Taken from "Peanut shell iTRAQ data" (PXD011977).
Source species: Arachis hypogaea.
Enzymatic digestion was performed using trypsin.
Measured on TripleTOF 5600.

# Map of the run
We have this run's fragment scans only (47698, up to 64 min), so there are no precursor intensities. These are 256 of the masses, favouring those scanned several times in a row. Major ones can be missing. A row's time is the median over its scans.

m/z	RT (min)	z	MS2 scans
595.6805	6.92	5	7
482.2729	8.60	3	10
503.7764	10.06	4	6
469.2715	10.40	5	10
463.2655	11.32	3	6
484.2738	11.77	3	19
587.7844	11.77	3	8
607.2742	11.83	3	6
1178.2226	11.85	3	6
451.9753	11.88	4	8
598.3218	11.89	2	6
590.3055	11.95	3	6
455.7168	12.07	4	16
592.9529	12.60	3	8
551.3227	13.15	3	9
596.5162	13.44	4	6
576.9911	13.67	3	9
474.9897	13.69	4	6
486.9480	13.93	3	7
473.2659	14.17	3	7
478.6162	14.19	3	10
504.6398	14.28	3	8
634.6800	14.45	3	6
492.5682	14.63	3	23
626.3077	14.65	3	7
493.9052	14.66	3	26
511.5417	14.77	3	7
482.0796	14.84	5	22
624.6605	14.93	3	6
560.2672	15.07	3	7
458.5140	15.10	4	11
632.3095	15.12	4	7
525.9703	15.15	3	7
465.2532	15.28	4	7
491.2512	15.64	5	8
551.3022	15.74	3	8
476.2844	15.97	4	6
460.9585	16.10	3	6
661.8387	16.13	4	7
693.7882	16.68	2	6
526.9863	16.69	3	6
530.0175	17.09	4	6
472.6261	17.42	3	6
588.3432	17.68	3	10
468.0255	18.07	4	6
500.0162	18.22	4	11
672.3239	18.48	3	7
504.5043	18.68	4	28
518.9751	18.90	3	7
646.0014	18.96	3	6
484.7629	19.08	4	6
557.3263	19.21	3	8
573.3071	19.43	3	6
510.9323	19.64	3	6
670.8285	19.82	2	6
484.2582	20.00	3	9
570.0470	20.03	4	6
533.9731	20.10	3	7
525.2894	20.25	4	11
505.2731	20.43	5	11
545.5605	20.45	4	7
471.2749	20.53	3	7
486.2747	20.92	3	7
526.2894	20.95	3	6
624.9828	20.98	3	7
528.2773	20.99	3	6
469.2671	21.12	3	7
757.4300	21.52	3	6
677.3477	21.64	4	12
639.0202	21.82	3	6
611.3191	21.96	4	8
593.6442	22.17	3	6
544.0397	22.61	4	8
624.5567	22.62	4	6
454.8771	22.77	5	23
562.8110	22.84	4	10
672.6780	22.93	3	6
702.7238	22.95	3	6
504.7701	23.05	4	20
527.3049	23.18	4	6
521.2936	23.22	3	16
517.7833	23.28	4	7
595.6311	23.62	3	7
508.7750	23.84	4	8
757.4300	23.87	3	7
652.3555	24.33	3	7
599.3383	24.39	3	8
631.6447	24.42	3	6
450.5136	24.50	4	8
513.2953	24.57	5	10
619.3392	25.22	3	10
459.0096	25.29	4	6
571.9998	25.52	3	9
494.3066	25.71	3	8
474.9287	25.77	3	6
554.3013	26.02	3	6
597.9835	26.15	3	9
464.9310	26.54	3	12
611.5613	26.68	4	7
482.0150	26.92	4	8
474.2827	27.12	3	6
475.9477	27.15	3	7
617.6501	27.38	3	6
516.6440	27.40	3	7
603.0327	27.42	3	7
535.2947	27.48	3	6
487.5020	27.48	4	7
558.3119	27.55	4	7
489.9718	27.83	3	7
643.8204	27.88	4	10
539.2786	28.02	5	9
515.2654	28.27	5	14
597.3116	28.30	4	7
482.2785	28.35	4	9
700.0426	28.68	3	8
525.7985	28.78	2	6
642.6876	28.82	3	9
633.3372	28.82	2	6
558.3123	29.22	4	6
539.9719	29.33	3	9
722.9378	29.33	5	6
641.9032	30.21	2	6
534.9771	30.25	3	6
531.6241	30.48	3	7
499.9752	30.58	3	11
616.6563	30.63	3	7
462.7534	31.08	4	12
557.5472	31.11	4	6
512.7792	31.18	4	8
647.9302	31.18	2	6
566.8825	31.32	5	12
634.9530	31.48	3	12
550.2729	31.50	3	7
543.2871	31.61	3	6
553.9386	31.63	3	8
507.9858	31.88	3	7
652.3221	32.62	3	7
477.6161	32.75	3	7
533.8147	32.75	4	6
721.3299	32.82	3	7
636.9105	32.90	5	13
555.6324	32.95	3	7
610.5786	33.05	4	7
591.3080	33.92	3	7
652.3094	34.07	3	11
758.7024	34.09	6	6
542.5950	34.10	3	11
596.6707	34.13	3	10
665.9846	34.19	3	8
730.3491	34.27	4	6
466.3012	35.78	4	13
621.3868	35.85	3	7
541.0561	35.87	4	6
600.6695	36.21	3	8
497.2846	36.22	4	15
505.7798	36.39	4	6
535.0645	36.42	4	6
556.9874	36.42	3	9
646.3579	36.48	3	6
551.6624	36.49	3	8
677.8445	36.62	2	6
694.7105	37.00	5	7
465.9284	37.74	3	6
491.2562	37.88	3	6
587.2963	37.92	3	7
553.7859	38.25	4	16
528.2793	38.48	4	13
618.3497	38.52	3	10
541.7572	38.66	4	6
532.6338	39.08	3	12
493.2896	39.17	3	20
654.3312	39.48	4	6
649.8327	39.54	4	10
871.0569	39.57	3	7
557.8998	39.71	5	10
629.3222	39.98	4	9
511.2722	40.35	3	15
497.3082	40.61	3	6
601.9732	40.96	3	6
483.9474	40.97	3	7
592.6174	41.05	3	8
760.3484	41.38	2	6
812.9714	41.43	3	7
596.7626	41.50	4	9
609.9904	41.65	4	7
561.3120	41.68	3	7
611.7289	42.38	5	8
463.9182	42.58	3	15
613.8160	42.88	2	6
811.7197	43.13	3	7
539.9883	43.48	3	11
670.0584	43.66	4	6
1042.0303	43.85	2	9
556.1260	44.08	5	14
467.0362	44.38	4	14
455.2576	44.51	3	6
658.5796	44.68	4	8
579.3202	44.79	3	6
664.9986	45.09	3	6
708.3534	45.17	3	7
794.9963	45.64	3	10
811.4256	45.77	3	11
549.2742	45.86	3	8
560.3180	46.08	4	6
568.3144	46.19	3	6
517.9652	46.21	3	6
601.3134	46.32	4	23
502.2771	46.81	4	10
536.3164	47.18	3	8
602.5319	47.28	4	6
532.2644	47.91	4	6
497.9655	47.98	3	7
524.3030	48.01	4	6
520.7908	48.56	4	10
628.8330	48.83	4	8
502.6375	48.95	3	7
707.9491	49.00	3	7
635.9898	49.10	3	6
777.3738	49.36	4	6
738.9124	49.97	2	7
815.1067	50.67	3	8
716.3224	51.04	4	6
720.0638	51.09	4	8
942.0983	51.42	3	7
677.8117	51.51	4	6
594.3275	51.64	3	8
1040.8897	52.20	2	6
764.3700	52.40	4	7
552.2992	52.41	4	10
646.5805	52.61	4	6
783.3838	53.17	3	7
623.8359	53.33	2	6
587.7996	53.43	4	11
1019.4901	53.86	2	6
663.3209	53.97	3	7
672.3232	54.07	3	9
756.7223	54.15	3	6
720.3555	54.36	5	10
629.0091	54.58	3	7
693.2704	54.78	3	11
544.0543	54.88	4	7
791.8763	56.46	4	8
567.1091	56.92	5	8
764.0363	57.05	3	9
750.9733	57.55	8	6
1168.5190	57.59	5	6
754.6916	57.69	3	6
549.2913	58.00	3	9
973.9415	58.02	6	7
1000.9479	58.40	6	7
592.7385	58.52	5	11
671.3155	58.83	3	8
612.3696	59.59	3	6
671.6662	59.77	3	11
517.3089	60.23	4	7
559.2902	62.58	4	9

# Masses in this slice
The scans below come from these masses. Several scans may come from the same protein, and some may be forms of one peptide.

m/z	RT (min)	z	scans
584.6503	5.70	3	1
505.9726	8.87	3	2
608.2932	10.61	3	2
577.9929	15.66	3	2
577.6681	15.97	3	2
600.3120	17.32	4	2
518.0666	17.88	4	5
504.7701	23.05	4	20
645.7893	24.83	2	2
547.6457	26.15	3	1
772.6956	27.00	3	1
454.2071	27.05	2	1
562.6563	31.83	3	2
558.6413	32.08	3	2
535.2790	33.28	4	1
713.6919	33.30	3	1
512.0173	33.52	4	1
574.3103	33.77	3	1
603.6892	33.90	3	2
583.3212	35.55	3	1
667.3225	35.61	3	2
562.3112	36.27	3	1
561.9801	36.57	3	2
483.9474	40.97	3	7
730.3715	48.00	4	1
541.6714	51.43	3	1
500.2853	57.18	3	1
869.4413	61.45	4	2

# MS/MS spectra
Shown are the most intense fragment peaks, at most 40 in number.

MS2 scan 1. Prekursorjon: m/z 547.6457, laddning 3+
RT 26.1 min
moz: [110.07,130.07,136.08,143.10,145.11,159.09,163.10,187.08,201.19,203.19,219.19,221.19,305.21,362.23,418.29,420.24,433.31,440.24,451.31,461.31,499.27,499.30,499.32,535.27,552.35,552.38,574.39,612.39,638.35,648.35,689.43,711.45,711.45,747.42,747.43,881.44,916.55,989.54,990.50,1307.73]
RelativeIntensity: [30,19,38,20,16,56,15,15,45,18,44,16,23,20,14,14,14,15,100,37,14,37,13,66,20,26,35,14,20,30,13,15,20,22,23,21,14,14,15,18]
Proposed sequence: [iTRAQ8plex]-DDLVWGVTK[iTRAQ8plex] (confidence 99%)
From: Enoyl reductase (ER) domain-containing protein (Ahy_A02g009977, A0A445EIY9)
Fragment assignments:
451.31 y1
552.38 y2
420.24 b1
535.27 b2
648.35 b3
747.42 b4
990.50 b6
433.31 y1-18
159.09 imm(W)
305.21 whole tag

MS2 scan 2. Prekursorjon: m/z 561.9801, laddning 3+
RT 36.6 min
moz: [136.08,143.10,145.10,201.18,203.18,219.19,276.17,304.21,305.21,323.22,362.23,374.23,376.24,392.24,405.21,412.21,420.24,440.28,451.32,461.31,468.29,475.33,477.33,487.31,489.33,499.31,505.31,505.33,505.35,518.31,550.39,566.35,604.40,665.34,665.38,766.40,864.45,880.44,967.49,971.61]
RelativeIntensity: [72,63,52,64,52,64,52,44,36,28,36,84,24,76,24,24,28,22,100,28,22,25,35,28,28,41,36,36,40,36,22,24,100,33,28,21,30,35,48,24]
Proposed sequence: [iTRAQ8plex]-SLVLSNTFLETR (confidence 99%)
From: Maspardin (Ahy_B01g054021, A0A445AT42)
Fragment assignments:
276.17 y2
405.21 y3
518.31 y4
665.38 y5
766.40 y6
880.44 y7
967.49 y8
392.24 b1
505.33 b2
604.40 b3
487.31 b2-18
477.33 a2
305.21 whole tag

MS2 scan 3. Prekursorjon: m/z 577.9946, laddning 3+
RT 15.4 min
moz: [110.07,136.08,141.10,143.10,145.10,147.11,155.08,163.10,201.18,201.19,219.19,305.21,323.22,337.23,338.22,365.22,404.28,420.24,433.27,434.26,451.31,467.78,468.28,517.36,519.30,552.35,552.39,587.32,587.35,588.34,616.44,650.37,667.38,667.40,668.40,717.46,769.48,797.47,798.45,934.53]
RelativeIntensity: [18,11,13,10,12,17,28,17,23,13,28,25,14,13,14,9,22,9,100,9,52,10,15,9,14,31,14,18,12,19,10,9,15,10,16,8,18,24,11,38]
Proposed sequence: [iTRAQ8plex]-EPGPLPGIN[Deamidated]TK[iTRAQ8plex] (confidence 98%)
From: lactoylglutathione lyase (Ahy_A03g014445, A0A445DY22)
Fragment assignments:
451.31 y1
552.35 y2
667.40 y3
934.53 y6
467.78 y6^2
434.26 b1
588.34 b3
798.45 b5
650.37 y3-17
667.38 b4-18
365.22 int PGPL
305.21 whole tag

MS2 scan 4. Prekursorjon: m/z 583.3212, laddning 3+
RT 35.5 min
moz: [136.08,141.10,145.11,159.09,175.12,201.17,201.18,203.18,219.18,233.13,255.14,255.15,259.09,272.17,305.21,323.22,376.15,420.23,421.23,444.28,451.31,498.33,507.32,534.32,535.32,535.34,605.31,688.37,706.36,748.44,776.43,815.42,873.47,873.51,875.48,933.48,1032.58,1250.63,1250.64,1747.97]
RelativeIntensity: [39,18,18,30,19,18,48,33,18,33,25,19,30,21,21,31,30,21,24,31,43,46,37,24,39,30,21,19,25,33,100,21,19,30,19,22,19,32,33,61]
Proposed sequence: [iTRAQ8plex]-RWEVPYDLLPR (confidence 99%)
From: alpha-D-xyloside xylohydrolase (DS421_19g671600, A0A6B9VD99)
Fragment assignments:
175.12 y1
272.17 y2
498.33 y4
873.47 y7
776.43 b3
875.48 b4
1250.64 b7
255.14 y2-17
748.44 a3
1747.97 prec
376.15 int PYD
136.08 imm(Y)
159.09 imm(W)
305.21 whole tag

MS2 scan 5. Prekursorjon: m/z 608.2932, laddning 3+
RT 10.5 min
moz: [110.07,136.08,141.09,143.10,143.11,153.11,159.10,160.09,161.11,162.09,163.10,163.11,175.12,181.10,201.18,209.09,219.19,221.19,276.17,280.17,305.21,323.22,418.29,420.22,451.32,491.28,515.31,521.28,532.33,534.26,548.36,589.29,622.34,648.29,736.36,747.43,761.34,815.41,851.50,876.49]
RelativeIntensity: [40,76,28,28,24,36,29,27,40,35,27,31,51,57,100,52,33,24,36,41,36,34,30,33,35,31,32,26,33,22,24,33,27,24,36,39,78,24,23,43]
Proposed sequence: [iTRAQ8plex]-LNSGAESVGDEDVAR (confidence 99%)
From: Uncharacterized protein (Ahy_B03g062459, A0A444ZUC3)
Fragment assignments:
175.12 y1
589.29 y5
761.34 y7
418.29 b1
532.33 b2
747.43 b5
876.49 b6
515.31 b2-17
305.21 whole tag

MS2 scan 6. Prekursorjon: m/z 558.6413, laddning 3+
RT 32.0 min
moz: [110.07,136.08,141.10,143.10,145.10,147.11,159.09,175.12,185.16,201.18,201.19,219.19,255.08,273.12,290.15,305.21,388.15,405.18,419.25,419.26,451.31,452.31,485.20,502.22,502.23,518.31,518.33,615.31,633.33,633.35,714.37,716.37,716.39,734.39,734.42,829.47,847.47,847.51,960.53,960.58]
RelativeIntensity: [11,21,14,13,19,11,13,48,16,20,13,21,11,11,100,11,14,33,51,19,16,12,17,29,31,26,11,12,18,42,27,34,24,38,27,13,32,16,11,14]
Proposed sequence: [iTRAQ8plex]-NVDTLIVIPN[Deamidated]DR (confidence 99%)
From: Uncharacterized protein (Ahy_A01g004675, A0A445EWS6)
Fragment assignments:
175.12 y1
290.15 y2
405.18 y3
502.22 y4
615.31 y5
714.37 y6
419.25 b1
518.33 b2
633.35 b3
734.39 b4
847.47 b5
960.58 b6
273.12 y2-17
388.15 y3-17
485.20 y4-17
716.39 b4-18
829.47 b5-18
305.21 whole tag

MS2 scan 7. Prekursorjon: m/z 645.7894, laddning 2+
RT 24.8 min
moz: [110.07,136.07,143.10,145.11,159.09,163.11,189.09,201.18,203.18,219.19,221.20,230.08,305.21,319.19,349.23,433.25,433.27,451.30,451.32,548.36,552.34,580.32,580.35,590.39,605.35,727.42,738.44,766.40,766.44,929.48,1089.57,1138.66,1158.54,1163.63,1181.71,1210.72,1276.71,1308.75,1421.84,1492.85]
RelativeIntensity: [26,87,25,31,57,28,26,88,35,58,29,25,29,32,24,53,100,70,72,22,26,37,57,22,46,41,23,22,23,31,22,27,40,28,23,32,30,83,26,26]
Proposed sequence: [iTRAQ8plex]-QFWYDNN (confidence 99%)
From: Germin-like protein (Ahy_B01g055753, A0A445AX20)
Fragment assignments:
433.27 b1
580.35 b2
766.44 b3
929.48 b4
1158.54 b6
230.08 y2-17
552.34 a2
738.44 a3
136.07 imm(Y)
159.09 imm(W)
305.21 whole tag

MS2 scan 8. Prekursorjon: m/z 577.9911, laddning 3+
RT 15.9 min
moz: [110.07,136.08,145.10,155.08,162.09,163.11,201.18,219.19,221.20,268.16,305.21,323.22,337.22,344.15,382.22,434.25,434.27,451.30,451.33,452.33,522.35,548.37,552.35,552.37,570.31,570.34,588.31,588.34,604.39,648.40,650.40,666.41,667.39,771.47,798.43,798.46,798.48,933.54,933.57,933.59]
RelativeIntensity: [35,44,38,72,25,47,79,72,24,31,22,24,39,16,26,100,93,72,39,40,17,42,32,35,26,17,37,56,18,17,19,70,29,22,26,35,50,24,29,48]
Proposed sequence: [iTRAQ8plex]-EPGPLPGINTK[iTRAQ8plex] picked at isotope +1 (confidence 85%)
From: lactoylglutathione lyase (Ahy_A03g014445, A0A445DY22)
Fragment assignments:
451.33 y1
552.37 y2
666.41 y3
933.57 y6
434.25 b1
588.34 b3
798.46 b5
268.16 y2-17^2
648.40 y3-18
570.31 b3-18
667.39 b4-18
305.21 whole tag

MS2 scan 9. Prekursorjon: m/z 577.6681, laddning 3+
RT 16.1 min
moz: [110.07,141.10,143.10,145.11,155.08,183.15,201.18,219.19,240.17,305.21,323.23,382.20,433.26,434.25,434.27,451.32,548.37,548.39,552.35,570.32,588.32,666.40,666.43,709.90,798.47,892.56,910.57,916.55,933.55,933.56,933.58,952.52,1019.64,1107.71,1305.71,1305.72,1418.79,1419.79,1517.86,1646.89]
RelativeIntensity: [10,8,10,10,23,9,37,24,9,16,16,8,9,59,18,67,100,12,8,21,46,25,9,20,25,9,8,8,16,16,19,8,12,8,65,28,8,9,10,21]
Relative to scan 3, the neutral mass is about 0.98 Da lighter. Shared peaks include scan 3's b1, b5, y1 and y2. Moved by the same mass: that scan's y6 to 933.56.
Proposed sequence: [iTRAQ8plex]-EPGPLPGINTK[iTRAQ8plex] (confidence 99%)
From: lactoylglutathione lyase (Ahy_A03g014445, A0A445DY22)
Fragment assignments:
451.32 y1
552.35 y2
666.40 y3
933.56 y6
433.26 y10^3
434.25 b1
588.32 b3
798.47 b5
952.52 b7
916.55 y6-17
570.32 b3-18
382.20 int PGIN
305.21 whole tag

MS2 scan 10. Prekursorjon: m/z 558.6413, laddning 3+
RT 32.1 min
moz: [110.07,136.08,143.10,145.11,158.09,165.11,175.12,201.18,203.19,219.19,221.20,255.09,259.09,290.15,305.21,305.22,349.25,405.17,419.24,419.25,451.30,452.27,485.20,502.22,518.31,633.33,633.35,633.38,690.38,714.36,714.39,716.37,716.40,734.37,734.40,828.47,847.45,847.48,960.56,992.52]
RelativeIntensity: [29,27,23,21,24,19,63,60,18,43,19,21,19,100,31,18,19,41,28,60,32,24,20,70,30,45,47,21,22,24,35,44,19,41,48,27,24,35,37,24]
The same precursor as scan 6 and at about the same time. The peaks in common include that scan's b3, b4, b5, b6, y1, y2, y3 and y4.
Proposed sequence: [iTRAQ8plex]-NVDTLIVIPN[Deamidated]DR (confidence 98%)
From: Uncharacterized protein (Ahy_A01g004675, A0A445EWS6)
Fragment assignments:
175.12 y1
290.15 y2
405.17 y3
502.22 y4
714.39 y6
419.24 y11^3
419.25 b1
518.31 b2
633.35 b3
734.40 b4
847.48 b5
960.56 b6
158.09 y1-17
485.20 y4-17
716.37 b4-18
305.21 whole tag

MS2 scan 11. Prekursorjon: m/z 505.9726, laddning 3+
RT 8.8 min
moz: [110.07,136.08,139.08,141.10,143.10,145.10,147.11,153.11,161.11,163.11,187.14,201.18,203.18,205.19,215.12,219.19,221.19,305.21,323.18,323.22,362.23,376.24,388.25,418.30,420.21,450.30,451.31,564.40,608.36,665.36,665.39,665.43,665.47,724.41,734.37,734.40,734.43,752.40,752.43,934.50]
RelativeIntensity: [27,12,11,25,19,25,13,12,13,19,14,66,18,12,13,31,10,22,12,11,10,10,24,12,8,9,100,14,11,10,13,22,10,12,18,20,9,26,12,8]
Proposed sequence: [iTRAQ8plex]-TTTGSVTLK[iTRAQ8plex] (confidence 99%)
From: argininosuccinate synthase (Ahy_B04g071220, A0A444ZK96)
Fragment assignments:
451.31 y1
564.40 y2
665.43 y3
608.36 b3
665.39 b4
752.40 b5
734.40 b5-18
934.50 b7-18
724.41 a5
305.21 whole tag

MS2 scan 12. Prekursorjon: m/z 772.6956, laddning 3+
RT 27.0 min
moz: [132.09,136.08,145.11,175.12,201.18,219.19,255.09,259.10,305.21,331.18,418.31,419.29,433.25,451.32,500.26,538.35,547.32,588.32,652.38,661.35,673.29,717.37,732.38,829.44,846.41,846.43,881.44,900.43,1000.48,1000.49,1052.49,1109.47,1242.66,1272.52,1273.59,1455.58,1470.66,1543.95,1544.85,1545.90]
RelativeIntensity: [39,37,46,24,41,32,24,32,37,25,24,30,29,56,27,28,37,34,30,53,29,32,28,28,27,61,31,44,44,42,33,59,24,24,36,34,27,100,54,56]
Proposed sequence: [iTRAQ8plex]-GANNANPTYGGDYEWNRL (confidence 99%)
From: Single-stranded DNA-binding protein (Ahy_A03g010942, A0A445DP24)
Fragment assignments:
588.32 y4
717.37 y5
1052.49 y8
1109.47 y9
1272.52 y10
1470.66 y12
547.32 b3
661.35 b4
732.38 b5
846.43 b6
829.44 b6-17
136.08 imm(Y)
305.21 whole tag

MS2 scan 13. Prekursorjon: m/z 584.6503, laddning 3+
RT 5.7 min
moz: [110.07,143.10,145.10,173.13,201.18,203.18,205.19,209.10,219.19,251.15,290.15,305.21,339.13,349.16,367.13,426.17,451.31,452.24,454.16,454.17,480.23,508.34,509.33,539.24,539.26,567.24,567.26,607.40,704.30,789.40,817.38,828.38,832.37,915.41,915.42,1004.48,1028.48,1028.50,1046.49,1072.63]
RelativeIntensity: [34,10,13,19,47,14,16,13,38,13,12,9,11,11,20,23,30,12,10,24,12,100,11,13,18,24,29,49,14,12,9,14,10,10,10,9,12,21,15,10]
Proposed sequence: LSGGDHIHAGTVVGK[iTRAQ8plex] (confidence 99%)
From: Ribulose bisphosphate carboxylase large chain (Ahy_B02g059664, A0A445AH34)
Fragment assignments:
451.31 y1
508.34 y2
607.40 y3
1072.63 y8
1046.49 b11
1028.48 b11-18
173.13 a2
367.13 int GGDH
110.07 imm(H)
305.21 whole tag

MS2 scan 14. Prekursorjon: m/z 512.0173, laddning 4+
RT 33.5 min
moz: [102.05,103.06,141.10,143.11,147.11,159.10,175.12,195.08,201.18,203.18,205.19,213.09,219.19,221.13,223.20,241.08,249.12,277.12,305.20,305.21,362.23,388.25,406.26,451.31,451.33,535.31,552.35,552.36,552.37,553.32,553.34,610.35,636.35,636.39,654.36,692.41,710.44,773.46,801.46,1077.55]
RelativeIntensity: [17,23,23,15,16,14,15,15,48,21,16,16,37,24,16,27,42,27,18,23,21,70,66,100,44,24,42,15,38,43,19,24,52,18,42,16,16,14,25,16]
Proposed sequence: [iTRAQ8plex]-TFTFFEEEGTTK[iTRAQ8plex] (confidence 99%)
From: NAP1-related protein (Ahy_B04g073274, A0A444ZQ09)
Fragment assignments:
451.31 y1
552.37 y2
710.44 y4
406.26 b1
553.32 b2
654.36 b3
801.46 b4
1077.55 b6
636.39 y3-17
692.41 y4-18
535.31 b2-18
636.35 b3-18
102.05 imm(E)
305.21 whole tag

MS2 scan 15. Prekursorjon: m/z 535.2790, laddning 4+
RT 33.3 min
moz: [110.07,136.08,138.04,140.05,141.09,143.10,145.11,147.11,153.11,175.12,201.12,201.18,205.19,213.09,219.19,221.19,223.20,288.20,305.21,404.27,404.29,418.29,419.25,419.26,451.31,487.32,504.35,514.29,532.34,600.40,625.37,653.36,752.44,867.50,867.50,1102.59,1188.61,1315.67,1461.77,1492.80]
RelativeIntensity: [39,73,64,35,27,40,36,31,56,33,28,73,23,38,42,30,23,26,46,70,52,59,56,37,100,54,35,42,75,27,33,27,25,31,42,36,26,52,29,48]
Proposed sequence: [iTRAQ8plex]-NLFFDGADSELSSK[iTRAQ8plex] (confidence 90%)
From: CYTH domain-containing protein (Ahy_B01g055289, A0A445AVR9)
Fragment assignments:
451.31 y1
867.50 y5
419.25 b1
532.34 b2
305.21 whole tag

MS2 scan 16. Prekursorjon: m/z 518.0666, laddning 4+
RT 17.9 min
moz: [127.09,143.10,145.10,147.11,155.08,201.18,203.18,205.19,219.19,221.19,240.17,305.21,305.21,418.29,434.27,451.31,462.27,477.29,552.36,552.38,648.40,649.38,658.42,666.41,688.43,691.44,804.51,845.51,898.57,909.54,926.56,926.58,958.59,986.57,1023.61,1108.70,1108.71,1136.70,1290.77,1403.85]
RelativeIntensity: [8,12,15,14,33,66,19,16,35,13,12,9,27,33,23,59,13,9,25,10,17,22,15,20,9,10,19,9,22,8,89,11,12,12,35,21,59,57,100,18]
Proposed sequence: [iTRAQ8plex]-ITRPPGPIPGINTK[iTRAQ8plex] (confidence 99%)
From: a variant or close relative of lactoylglutathione lyase (Ahy_A03g014445, A0A445DY22)
Fragment assignments:
451.31 y1
552.36 y2
666.41 y3
649.38 y10^2
418.29 b1
926.58 b6
1023.61 b7
1136.70 b8
1290.77 b10
1403.85 b11
648.40 y3-18
658.42 b3-17
909.54 b6-17
898.57 a6
1108.70 a8
127.09 int PG-28
155.08 int PG
462.27 int PPGPI
305.21 whole tag

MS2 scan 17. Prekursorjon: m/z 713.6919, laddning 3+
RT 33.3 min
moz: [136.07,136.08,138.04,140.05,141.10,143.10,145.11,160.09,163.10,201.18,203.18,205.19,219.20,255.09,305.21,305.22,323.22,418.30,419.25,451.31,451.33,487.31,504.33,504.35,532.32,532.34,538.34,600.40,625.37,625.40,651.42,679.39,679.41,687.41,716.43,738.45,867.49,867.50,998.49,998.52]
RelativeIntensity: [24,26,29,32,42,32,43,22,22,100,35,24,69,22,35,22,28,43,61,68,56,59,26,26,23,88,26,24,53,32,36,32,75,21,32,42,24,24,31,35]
Proposed sequence: [iTRAQ8plex]-NLFFDGADSELSSK[iTRAQ8plex] picked at isotope +1 (confidence 85%)
From: CYTH domain-containing protein (Ahy_B01g055289, A0A445AVR9)
Fragment assignments:
451.33 y1
538.34 y2
625.40 y3
738.45 y4
867.50 y5
419.25 b1
532.34 b2
679.41 b3
998.52 b6
504.35 a2
651.42 a3
305.21 whole tag

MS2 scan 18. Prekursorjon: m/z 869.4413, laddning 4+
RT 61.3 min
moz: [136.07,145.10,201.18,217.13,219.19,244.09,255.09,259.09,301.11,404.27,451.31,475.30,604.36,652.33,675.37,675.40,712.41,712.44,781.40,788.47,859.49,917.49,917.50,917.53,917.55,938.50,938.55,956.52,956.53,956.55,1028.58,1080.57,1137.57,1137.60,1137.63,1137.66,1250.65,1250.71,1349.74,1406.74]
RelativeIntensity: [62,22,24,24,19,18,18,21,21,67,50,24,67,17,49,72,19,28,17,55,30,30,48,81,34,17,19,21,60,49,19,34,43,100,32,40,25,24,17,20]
Proposed sequence: unassigned

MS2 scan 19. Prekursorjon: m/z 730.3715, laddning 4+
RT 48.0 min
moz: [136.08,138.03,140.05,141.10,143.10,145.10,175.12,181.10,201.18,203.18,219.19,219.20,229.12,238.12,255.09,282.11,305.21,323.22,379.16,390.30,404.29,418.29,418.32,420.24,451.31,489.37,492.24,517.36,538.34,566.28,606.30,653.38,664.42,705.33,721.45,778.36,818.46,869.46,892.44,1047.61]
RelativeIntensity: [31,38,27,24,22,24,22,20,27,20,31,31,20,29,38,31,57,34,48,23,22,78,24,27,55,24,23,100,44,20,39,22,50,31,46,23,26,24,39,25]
Proposed sequence: unassigned

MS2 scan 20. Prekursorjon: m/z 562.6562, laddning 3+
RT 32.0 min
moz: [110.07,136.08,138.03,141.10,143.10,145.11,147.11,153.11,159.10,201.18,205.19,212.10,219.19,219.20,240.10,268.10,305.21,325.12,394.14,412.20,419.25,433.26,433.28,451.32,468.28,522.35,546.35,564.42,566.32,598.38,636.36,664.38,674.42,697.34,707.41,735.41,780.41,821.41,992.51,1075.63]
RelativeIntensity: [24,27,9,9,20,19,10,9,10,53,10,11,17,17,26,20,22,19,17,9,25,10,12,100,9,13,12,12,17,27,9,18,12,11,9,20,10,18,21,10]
Proposed sequence: [iTRAQ8plex]-NFMTLPNIK[iTRAQ8plex] (confidence 95%)
From: Uncharacterized protein (Ahy_B07g087748, A0A444YCV8)
Fragment assignments:
451.32 y1
564.42 y2
419.25 b1
566.32 b2
697.34 b3
780.41 b4-18
305.21 whole tag

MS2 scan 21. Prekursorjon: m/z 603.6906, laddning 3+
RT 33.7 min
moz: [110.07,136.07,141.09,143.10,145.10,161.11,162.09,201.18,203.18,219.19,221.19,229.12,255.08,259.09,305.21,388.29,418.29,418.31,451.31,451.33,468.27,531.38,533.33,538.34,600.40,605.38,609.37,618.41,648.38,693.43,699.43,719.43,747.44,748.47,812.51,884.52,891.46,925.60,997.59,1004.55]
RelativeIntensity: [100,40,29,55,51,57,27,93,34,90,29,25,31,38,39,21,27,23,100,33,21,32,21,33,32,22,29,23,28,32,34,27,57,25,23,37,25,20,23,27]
Proposed sequence: [iTRAQ8plex]-IISEHLLTFK[iTRAQ8plex] (confidence 99%)
From: Uncharacterized protein (Ahy_A06g028755, A0A445CRR2)
Fragment assignments:
451.31 y1
699.43 y3
812.51 y4
925.60 y5
418.29 b1
531.38 b2
618.41 b3
747.44 b4
884.52 b5
997.59 b6
600.40 b3-18
110.07 imm(H)
305.21 whole tag

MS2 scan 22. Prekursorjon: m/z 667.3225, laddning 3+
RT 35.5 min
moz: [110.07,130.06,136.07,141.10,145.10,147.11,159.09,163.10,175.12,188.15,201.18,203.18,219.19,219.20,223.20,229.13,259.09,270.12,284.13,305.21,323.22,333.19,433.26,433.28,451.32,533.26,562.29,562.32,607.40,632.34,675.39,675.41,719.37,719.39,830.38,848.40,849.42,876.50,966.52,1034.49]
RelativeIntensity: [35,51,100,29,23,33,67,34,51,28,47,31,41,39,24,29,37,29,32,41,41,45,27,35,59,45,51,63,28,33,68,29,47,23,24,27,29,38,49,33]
Proposed sequence: [iTRAQ8plex]-QELYQWESVAESAR (confidence 99%)
From: alpha-D-xyloside xylohydrolase (DS421_19g671600, A0A6B9VD99)
Fragment assignments:
175.12 y1
333.19 y3
533.26 y5
632.34 y6
719.37 y7
848.40 y8
1034.49 y9
433.28 b1
562.32 b2
675.39 b3
966.52 b5
229.13 y2-17
830.38 y8-18
136.07 imm(Y)
159.09 imm(W)

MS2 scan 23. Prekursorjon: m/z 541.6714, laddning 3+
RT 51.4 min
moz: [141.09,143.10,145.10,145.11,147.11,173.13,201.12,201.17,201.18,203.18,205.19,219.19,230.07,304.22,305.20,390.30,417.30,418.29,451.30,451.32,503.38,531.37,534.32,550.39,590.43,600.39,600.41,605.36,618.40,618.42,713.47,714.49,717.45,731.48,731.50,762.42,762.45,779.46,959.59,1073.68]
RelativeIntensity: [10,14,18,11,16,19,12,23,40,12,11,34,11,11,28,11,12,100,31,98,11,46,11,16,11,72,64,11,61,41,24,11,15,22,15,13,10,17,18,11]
Proposed sequence: [iTRAQ8plex]-LLSIIDNVK[iTRAQ8plex] (confidence 99%)
From: Oxidoreductase (Ahy_B03g066051, A0A445A307)
Fragment assignments:
451.32 y1
550.39 y2
779.46 y4
418.29 b1
531.37 b2
618.40 b3
731.50 b4
959.59 b6
1073.68 b7
762.42 y4-17
600.41 b3-18
713.47 b4-18
390.30 a1
503.38 a2
590.43 a3
173.13 int LS-28
201.12 int LS
230.07 int DN

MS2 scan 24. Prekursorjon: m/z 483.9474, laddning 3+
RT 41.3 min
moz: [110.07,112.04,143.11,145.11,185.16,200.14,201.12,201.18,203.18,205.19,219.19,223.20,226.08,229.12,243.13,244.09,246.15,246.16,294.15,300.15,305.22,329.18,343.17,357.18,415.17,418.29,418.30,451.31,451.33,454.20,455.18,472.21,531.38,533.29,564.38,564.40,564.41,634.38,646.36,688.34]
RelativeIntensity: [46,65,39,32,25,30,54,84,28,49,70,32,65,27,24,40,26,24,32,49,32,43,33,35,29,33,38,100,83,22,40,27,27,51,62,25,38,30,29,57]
Proposed sequence: [iTRAQ8plex]-TLDAVLLNMR (confidence 85%); alternatively [iTRAQ8plex]-IMSYSLK[iTRAQ8plex] (confidence 5%)
The fragments do not clearly separate these candidates.
From: Enoyl reductase (ER) domain-containing protein (Ahy_A02g009977, A0A445EIY9)
Fragment assignments for the first candidate:
533.29 y4
646.36 y5
634.38 b3
305.22 whole tag

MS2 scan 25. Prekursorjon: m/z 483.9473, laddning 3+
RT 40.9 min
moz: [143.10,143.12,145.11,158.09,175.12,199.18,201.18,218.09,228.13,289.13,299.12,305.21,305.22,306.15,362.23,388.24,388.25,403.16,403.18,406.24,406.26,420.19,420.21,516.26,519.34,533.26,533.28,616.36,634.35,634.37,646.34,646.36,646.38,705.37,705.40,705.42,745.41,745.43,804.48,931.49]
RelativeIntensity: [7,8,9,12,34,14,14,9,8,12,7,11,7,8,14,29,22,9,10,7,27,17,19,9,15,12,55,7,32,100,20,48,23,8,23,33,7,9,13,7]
The same precursor as scan 24 and at about the same time. The peaks in common include scan 24's b3, y4 and y5.
Proposed sequence: [iTRAQ8plex]-TLDAVLLNMR (confidence 99%)
From: Enoyl reductase (ER) domain-containing protein (Ahy_A02g009977, A0A445EIY9)
Fragment assignments:
175.12 y1
306.15 y2
420.21 y3
533.28 y4
646.36 y5
745.43 y6
931.49 y8
406.26 b1
519.34 b2
634.37 b3
705.40 b4
804.48 b5
158.09 y1-17
289.13 y2-17
403.18 y3-17
516.26 y4-17
616.36 b3-18
228.13 int LN
305.21 whole tag

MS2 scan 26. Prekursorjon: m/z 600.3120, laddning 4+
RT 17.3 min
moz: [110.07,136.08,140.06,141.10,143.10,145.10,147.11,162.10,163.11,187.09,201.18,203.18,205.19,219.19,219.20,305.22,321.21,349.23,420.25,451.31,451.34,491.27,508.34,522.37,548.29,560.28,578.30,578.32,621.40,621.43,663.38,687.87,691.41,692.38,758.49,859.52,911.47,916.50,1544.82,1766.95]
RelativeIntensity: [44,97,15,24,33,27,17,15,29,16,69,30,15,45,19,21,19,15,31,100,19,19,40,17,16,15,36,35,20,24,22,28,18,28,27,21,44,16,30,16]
Proposed sequence: [iTRAQ8plex]-DASLYGLGENSQTHGIK[iTRAQ8plex] (confidence 98%)
From: alpha-D-xyloside xylohydrolase (DS421_19g671600, A0A6B9VD99)
Fragment assignments:
451.31 y1
621.43 y3
758.49 y4
859.52 y5
687.87 y10^2
1544.82 y12
420.25 b1
491.27 b2
578.32 b3
691.41 b4
911.47 b6
560.28 b3-18
110.07 imm(H)
136.08 imm(Y)

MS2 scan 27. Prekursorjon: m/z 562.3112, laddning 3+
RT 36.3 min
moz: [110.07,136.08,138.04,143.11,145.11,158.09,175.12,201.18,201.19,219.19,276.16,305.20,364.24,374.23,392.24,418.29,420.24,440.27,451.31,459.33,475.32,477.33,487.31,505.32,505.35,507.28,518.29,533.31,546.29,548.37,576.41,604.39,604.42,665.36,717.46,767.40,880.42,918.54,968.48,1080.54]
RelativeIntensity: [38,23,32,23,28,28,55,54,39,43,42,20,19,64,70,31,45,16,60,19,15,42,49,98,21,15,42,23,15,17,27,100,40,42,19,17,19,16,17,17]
Proposed sequence: [iTRAQ8plex]-SLVLSNTFLETR picked at isotope +1 (confidence 98%)
From: Maspardin (Ahy_B01g054021, A0A445AT42)
Fragment assignments:
175.12 y1
276.16 y2
518.29 y4
665.36 y5
880.42 y7
1080.54 y9
392.24 b1
505.32 b2
604.39 b3
717.46 b4
918.54 b6
158.09 y1-17
487.31 b2-18
364.24 a1
477.33 a2
576.41 a3

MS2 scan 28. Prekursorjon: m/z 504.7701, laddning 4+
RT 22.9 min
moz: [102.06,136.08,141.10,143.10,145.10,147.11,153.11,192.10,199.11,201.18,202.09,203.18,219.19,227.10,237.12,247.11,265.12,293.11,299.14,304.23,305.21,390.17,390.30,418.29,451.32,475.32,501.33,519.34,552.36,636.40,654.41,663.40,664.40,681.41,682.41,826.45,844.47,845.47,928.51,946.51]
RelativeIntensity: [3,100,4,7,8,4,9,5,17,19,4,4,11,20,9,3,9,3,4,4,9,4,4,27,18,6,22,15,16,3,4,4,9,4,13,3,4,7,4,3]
Proposed sequence: [iTRAQ8plex]-LTYYTPEYETK[iTRAQ8plex] (confidence 99%)
From: Ribulose bisphosphate carboxylase large chain (Ahy_B02g059664, A0A445AH34)
Fragment assignments:
451.32 y1
552.36 y2
681.41 y3
844.47 y4
418.29 b1
519.34 b2
682.41 b3
845.47 b4
946.51 b5
663.40 y3-18
826.45 y4-18
501.33 b2-18
664.40 b3-18
928.51 b5-18
390.30 a1
654.41 a3
199.11 int TP
227.10 int PE
237.12 int TY-28
247.11 int TY-18
265.12 int TY
293.11 int EY
390.17 int PEY
102.06 imm(E)
136.08 imm(Y)
305.21 whole tag

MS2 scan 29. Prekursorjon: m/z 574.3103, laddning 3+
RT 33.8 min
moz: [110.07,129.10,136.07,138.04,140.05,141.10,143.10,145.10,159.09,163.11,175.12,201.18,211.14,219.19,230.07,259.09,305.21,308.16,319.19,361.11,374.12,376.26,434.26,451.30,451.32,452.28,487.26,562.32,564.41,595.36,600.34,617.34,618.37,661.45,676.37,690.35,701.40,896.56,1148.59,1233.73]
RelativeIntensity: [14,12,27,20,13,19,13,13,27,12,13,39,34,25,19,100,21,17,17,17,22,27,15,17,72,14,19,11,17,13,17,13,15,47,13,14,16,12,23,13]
Proposed sequence: [iTRAQ8plex]-AWNEADIIEISR (confidence 90%)
From: Carbohydrate kinase PfkB domain-containing protein (Ahy_A06g027138, A0A445CMS0)
Fragment assignments:
175.12 y1
617.34 y5
376.26 b1
562.32 b2
676.37 b3
487.26 y4-17
600.34 y5-17
159.09 imm(W)
305.21 whole tag

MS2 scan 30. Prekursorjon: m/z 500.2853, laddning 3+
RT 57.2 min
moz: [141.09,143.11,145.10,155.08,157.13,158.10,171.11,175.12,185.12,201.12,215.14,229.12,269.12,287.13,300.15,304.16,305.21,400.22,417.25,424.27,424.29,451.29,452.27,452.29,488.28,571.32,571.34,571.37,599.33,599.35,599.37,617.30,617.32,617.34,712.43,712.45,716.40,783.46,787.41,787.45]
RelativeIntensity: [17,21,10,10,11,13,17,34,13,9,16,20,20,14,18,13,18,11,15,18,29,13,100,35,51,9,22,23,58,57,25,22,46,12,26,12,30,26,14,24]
Proposed sequence: [iTRAQ8plex]-FFLAVEALER (confidence 99%)
From: Uncharacterized protein (Ahy_B03g062459, A0A444ZUC3)
Fragment assignments:
175.12 y1
304.16 y2
417.25 y3
488.28 y4
617.32 y5
716.40 y6
787.45 y7
452.29 b1
599.35 b2
712.43 b3
783.46 b4
158.10 y1-17
287.13 y2-17
400.22 y3-17
599.33 y5-18
300.15 y5-18^2
424.29 a1
571.34 a2
157.13 int LA-28
171.11 int AV
185.12 int LA
201.12 int VE-28
229.12 int VE
305.21 whole tag

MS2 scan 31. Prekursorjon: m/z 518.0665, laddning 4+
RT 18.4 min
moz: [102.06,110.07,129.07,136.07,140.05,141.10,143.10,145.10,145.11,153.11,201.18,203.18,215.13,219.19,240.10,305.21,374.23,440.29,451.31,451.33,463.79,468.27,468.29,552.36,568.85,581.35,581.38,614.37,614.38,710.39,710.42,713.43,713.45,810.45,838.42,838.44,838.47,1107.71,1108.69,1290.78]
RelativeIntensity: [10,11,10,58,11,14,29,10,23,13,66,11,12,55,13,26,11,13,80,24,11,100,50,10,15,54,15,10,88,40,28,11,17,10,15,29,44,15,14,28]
The same precursor as scan 16 and at about the same time. Shared peaks include that scan's b10, y1 and y2.
Proposed sequence: [iTRAQ8plex]-ITRPPGPIPGINTK[iTRAQ8plex] (confidence 90%)
From: a variant or close relative of lactoylglutathione lyase (Ahy_A03g014445, A0A445DY22)
Fragment assignments:
451.31 y1
552.36 y2
463.79 b6^2
568.85 b8^2
1290.78 b10
305.21 whole tag

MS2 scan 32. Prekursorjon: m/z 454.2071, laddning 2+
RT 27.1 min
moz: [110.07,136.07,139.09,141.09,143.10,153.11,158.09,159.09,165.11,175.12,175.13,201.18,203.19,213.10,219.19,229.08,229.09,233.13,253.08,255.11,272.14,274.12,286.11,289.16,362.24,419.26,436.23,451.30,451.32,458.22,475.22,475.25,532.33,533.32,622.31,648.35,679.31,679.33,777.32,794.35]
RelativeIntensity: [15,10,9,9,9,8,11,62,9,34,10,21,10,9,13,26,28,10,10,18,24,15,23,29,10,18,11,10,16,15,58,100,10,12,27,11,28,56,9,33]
Proposed sequence: [Acetyl]-ADGFWNR (confidence 99%)
From: RNA-binding protein (Ahy_B09g099392, A0A444XTR9)
Fragment assignments:
175.12 y1
289.16 y2
475.25 y3
622.31 y4
679.33 y5
794.35 y6
229.08 b2
286.11 b3
158.09 y1-17
272.14 y2-17
458.22 y3-17
777.32 y6-17
159.09 imm(W)

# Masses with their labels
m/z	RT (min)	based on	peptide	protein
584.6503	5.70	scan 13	LSGGDHIHAGTVVGK[iTRAQ8plex]	Ribulose bisphosphate carboxylase large chain (A0A445AH34)
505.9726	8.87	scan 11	[iTRAQ8plex]-TTTGSVTLK[iTRAQ8plex]	argininosuccinate synthase (A0A444ZK96)
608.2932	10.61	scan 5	[iTRAQ8plex]-LNSGAESVGDEDVAR	Uncharacterized protein (A0A444ZUC3)
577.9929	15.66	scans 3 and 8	[iTRAQ8plex]-EPGPLPGIN[Deamidated]TK[iTRAQ8plex]	lactoylglutathione lyase (A0A445DY22)
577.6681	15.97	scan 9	[iTRAQ8plex]-EPGPLPGINTK[iTRAQ8plex]	lactoylglutathione lyase (A0A445DY22)
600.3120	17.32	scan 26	[iTRAQ8plex]-DASLYGLGENSQTHGIK[iTRAQ8plex]	alpha-D-xyloside xylohydrolase (A0A6B9VD99)
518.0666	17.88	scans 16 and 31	[iTRAQ8plex]-ITRPPGPIPGINTK[iTRAQ8plex]	a variant or close relative of lactoylglutathione lyase (A0A445DY22)
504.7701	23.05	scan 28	[iTRAQ8plex]-LTYYTPEYETK[iTRAQ8plex]	Ribulose bisphosphate carboxylase large chain (A0A445AH34)
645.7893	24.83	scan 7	[iTRAQ8plex]-QFWYDNN	Germin-like protein (A0A445AX20)
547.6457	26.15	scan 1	[iTRAQ8plex]-DDLVWGVTK[iTRAQ8plex]	Enoyl reductase (ER) domain-containing protein (A0A445EIY9)
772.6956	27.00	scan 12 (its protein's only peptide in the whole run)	[iTRAQ8plex]-GANNANPTYGGDYEWNRL	Single-stranded DNA-binding protein (A0A445DP24) (rests on one peptide)
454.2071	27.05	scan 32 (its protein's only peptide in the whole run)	[Acetyl]-ADGFWNR	RNA-binding protein (A0A444XTR9) (rests on one peptide)
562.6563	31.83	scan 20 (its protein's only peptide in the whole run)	[iTRAQ8plex]-NFMTLPNIK[iTRAQ8plex]	Uncharacterized protein (A0A444YCV8) (rests on one peptide)
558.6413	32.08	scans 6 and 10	[iTRAQ8plex]-NVDTLIVIPN[Deamidated]DR	Uncharacterized protein (A0A445EWS6)
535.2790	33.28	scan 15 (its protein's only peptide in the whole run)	[iTRAQ8plex]-NLFFDGADSELSSK[iTRAQ8plex]	CYTH domain-containing protein (A0A445AVR9) (rests on one peptide)
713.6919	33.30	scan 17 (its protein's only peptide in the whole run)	[iTRAQ8plex]-NLFFDGADSELSSK[iTRAQ8plex] picked at isotope +1	CYTH domain-containing protein (A0A445AVR9) (rests on one peptide)
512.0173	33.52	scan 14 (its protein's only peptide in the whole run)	[iTRAQ8plex]-TFTFFEEEGTTK[iTRAQ8plex]	NAP1-related protein (A0A444ZQ09) (rests on one peptide)
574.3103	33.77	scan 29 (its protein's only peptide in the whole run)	[iTRAQ8plex]-AWNEADIIEISR	Carbohydrate kinase PfkB domain-containing protein (A0A445CMS0) (rests on one peptide)
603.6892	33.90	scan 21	[iTRAQ8plex]-IISEHLLTFK[iTRAQ8plex]	Uncharacterized protein (A0A445CRR2)
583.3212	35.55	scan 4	[iTRAQ8plex]-RWEVPYDLLPR	alpha-D-xyloside xylohydrolase (A0A6B9VD99)
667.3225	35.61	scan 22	[iTRAQ8plex]-QELYQWESVAESAR	alpha-D-xyloside xylohydrolase (A0A6B9VD99)
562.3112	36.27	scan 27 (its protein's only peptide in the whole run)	[iTRAQ8plex]-SLVLSNTFLETR picked at isotope +1	Maspardin (A0A445AT42) (rests on one peptide)
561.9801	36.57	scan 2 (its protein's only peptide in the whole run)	[iTRAQ8plex]-SLVLSNTFLETR	Maspardin (A0A445AT42) (rests on one peptide)
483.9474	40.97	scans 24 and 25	[iTRAQ8plex]-TLDAVLLNMR	Enoyl reductase (ER) domain-containing protein (A0A445EIY9)
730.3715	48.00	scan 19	unknown	-
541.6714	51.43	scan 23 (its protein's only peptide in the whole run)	[iTRAQ8plex]-LLSIIDNVK[iTRAQ8plex]	Oxidoreductase (A0A445A307) (rests on one peptide)
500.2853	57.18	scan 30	[iTRAQ8plex]-FFLAVEALER	Uncharacterized protein (A0A444ZUC3)
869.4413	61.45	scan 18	unknown	-

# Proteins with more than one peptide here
- Scans 1, 24 and 25: 2 peptides of Enoyl reductase (ER) domain-containing protein (Ahy_A02g009977, A0A445EIY9). These scans cover residues 231-240 and 436-444 of its 988 residues.
- Scans 3, 8, 9, 16 and 31: 2 peptides of lactoylglutathione lyase (Ahy_A03g014445, A0A445DY22) or of its close relatives.
- Scans 4, 22 and 26: 3 peptides of alpha-D-xyloside xylohydrolase (DS421_19g671600, A0A6B9VD99). These scans cover residues 92-102, 194-210 and 649-662 of its 927 residues.
- Scans 5 and 30: 2 peptides of Uncharacterized protein (Ahy_B03g062459, A0A444ZUC3). These scans cover residues 894-903 and 1161-1175 of its 1305 residues.
- Scans 13 and 28: 2 peptides of Ribulose bisphosphate carboxylase large chain (Ahy_B02g059664, A0A445AH34). These scans cover residues 29-39 and 327-341 of its 482 residues.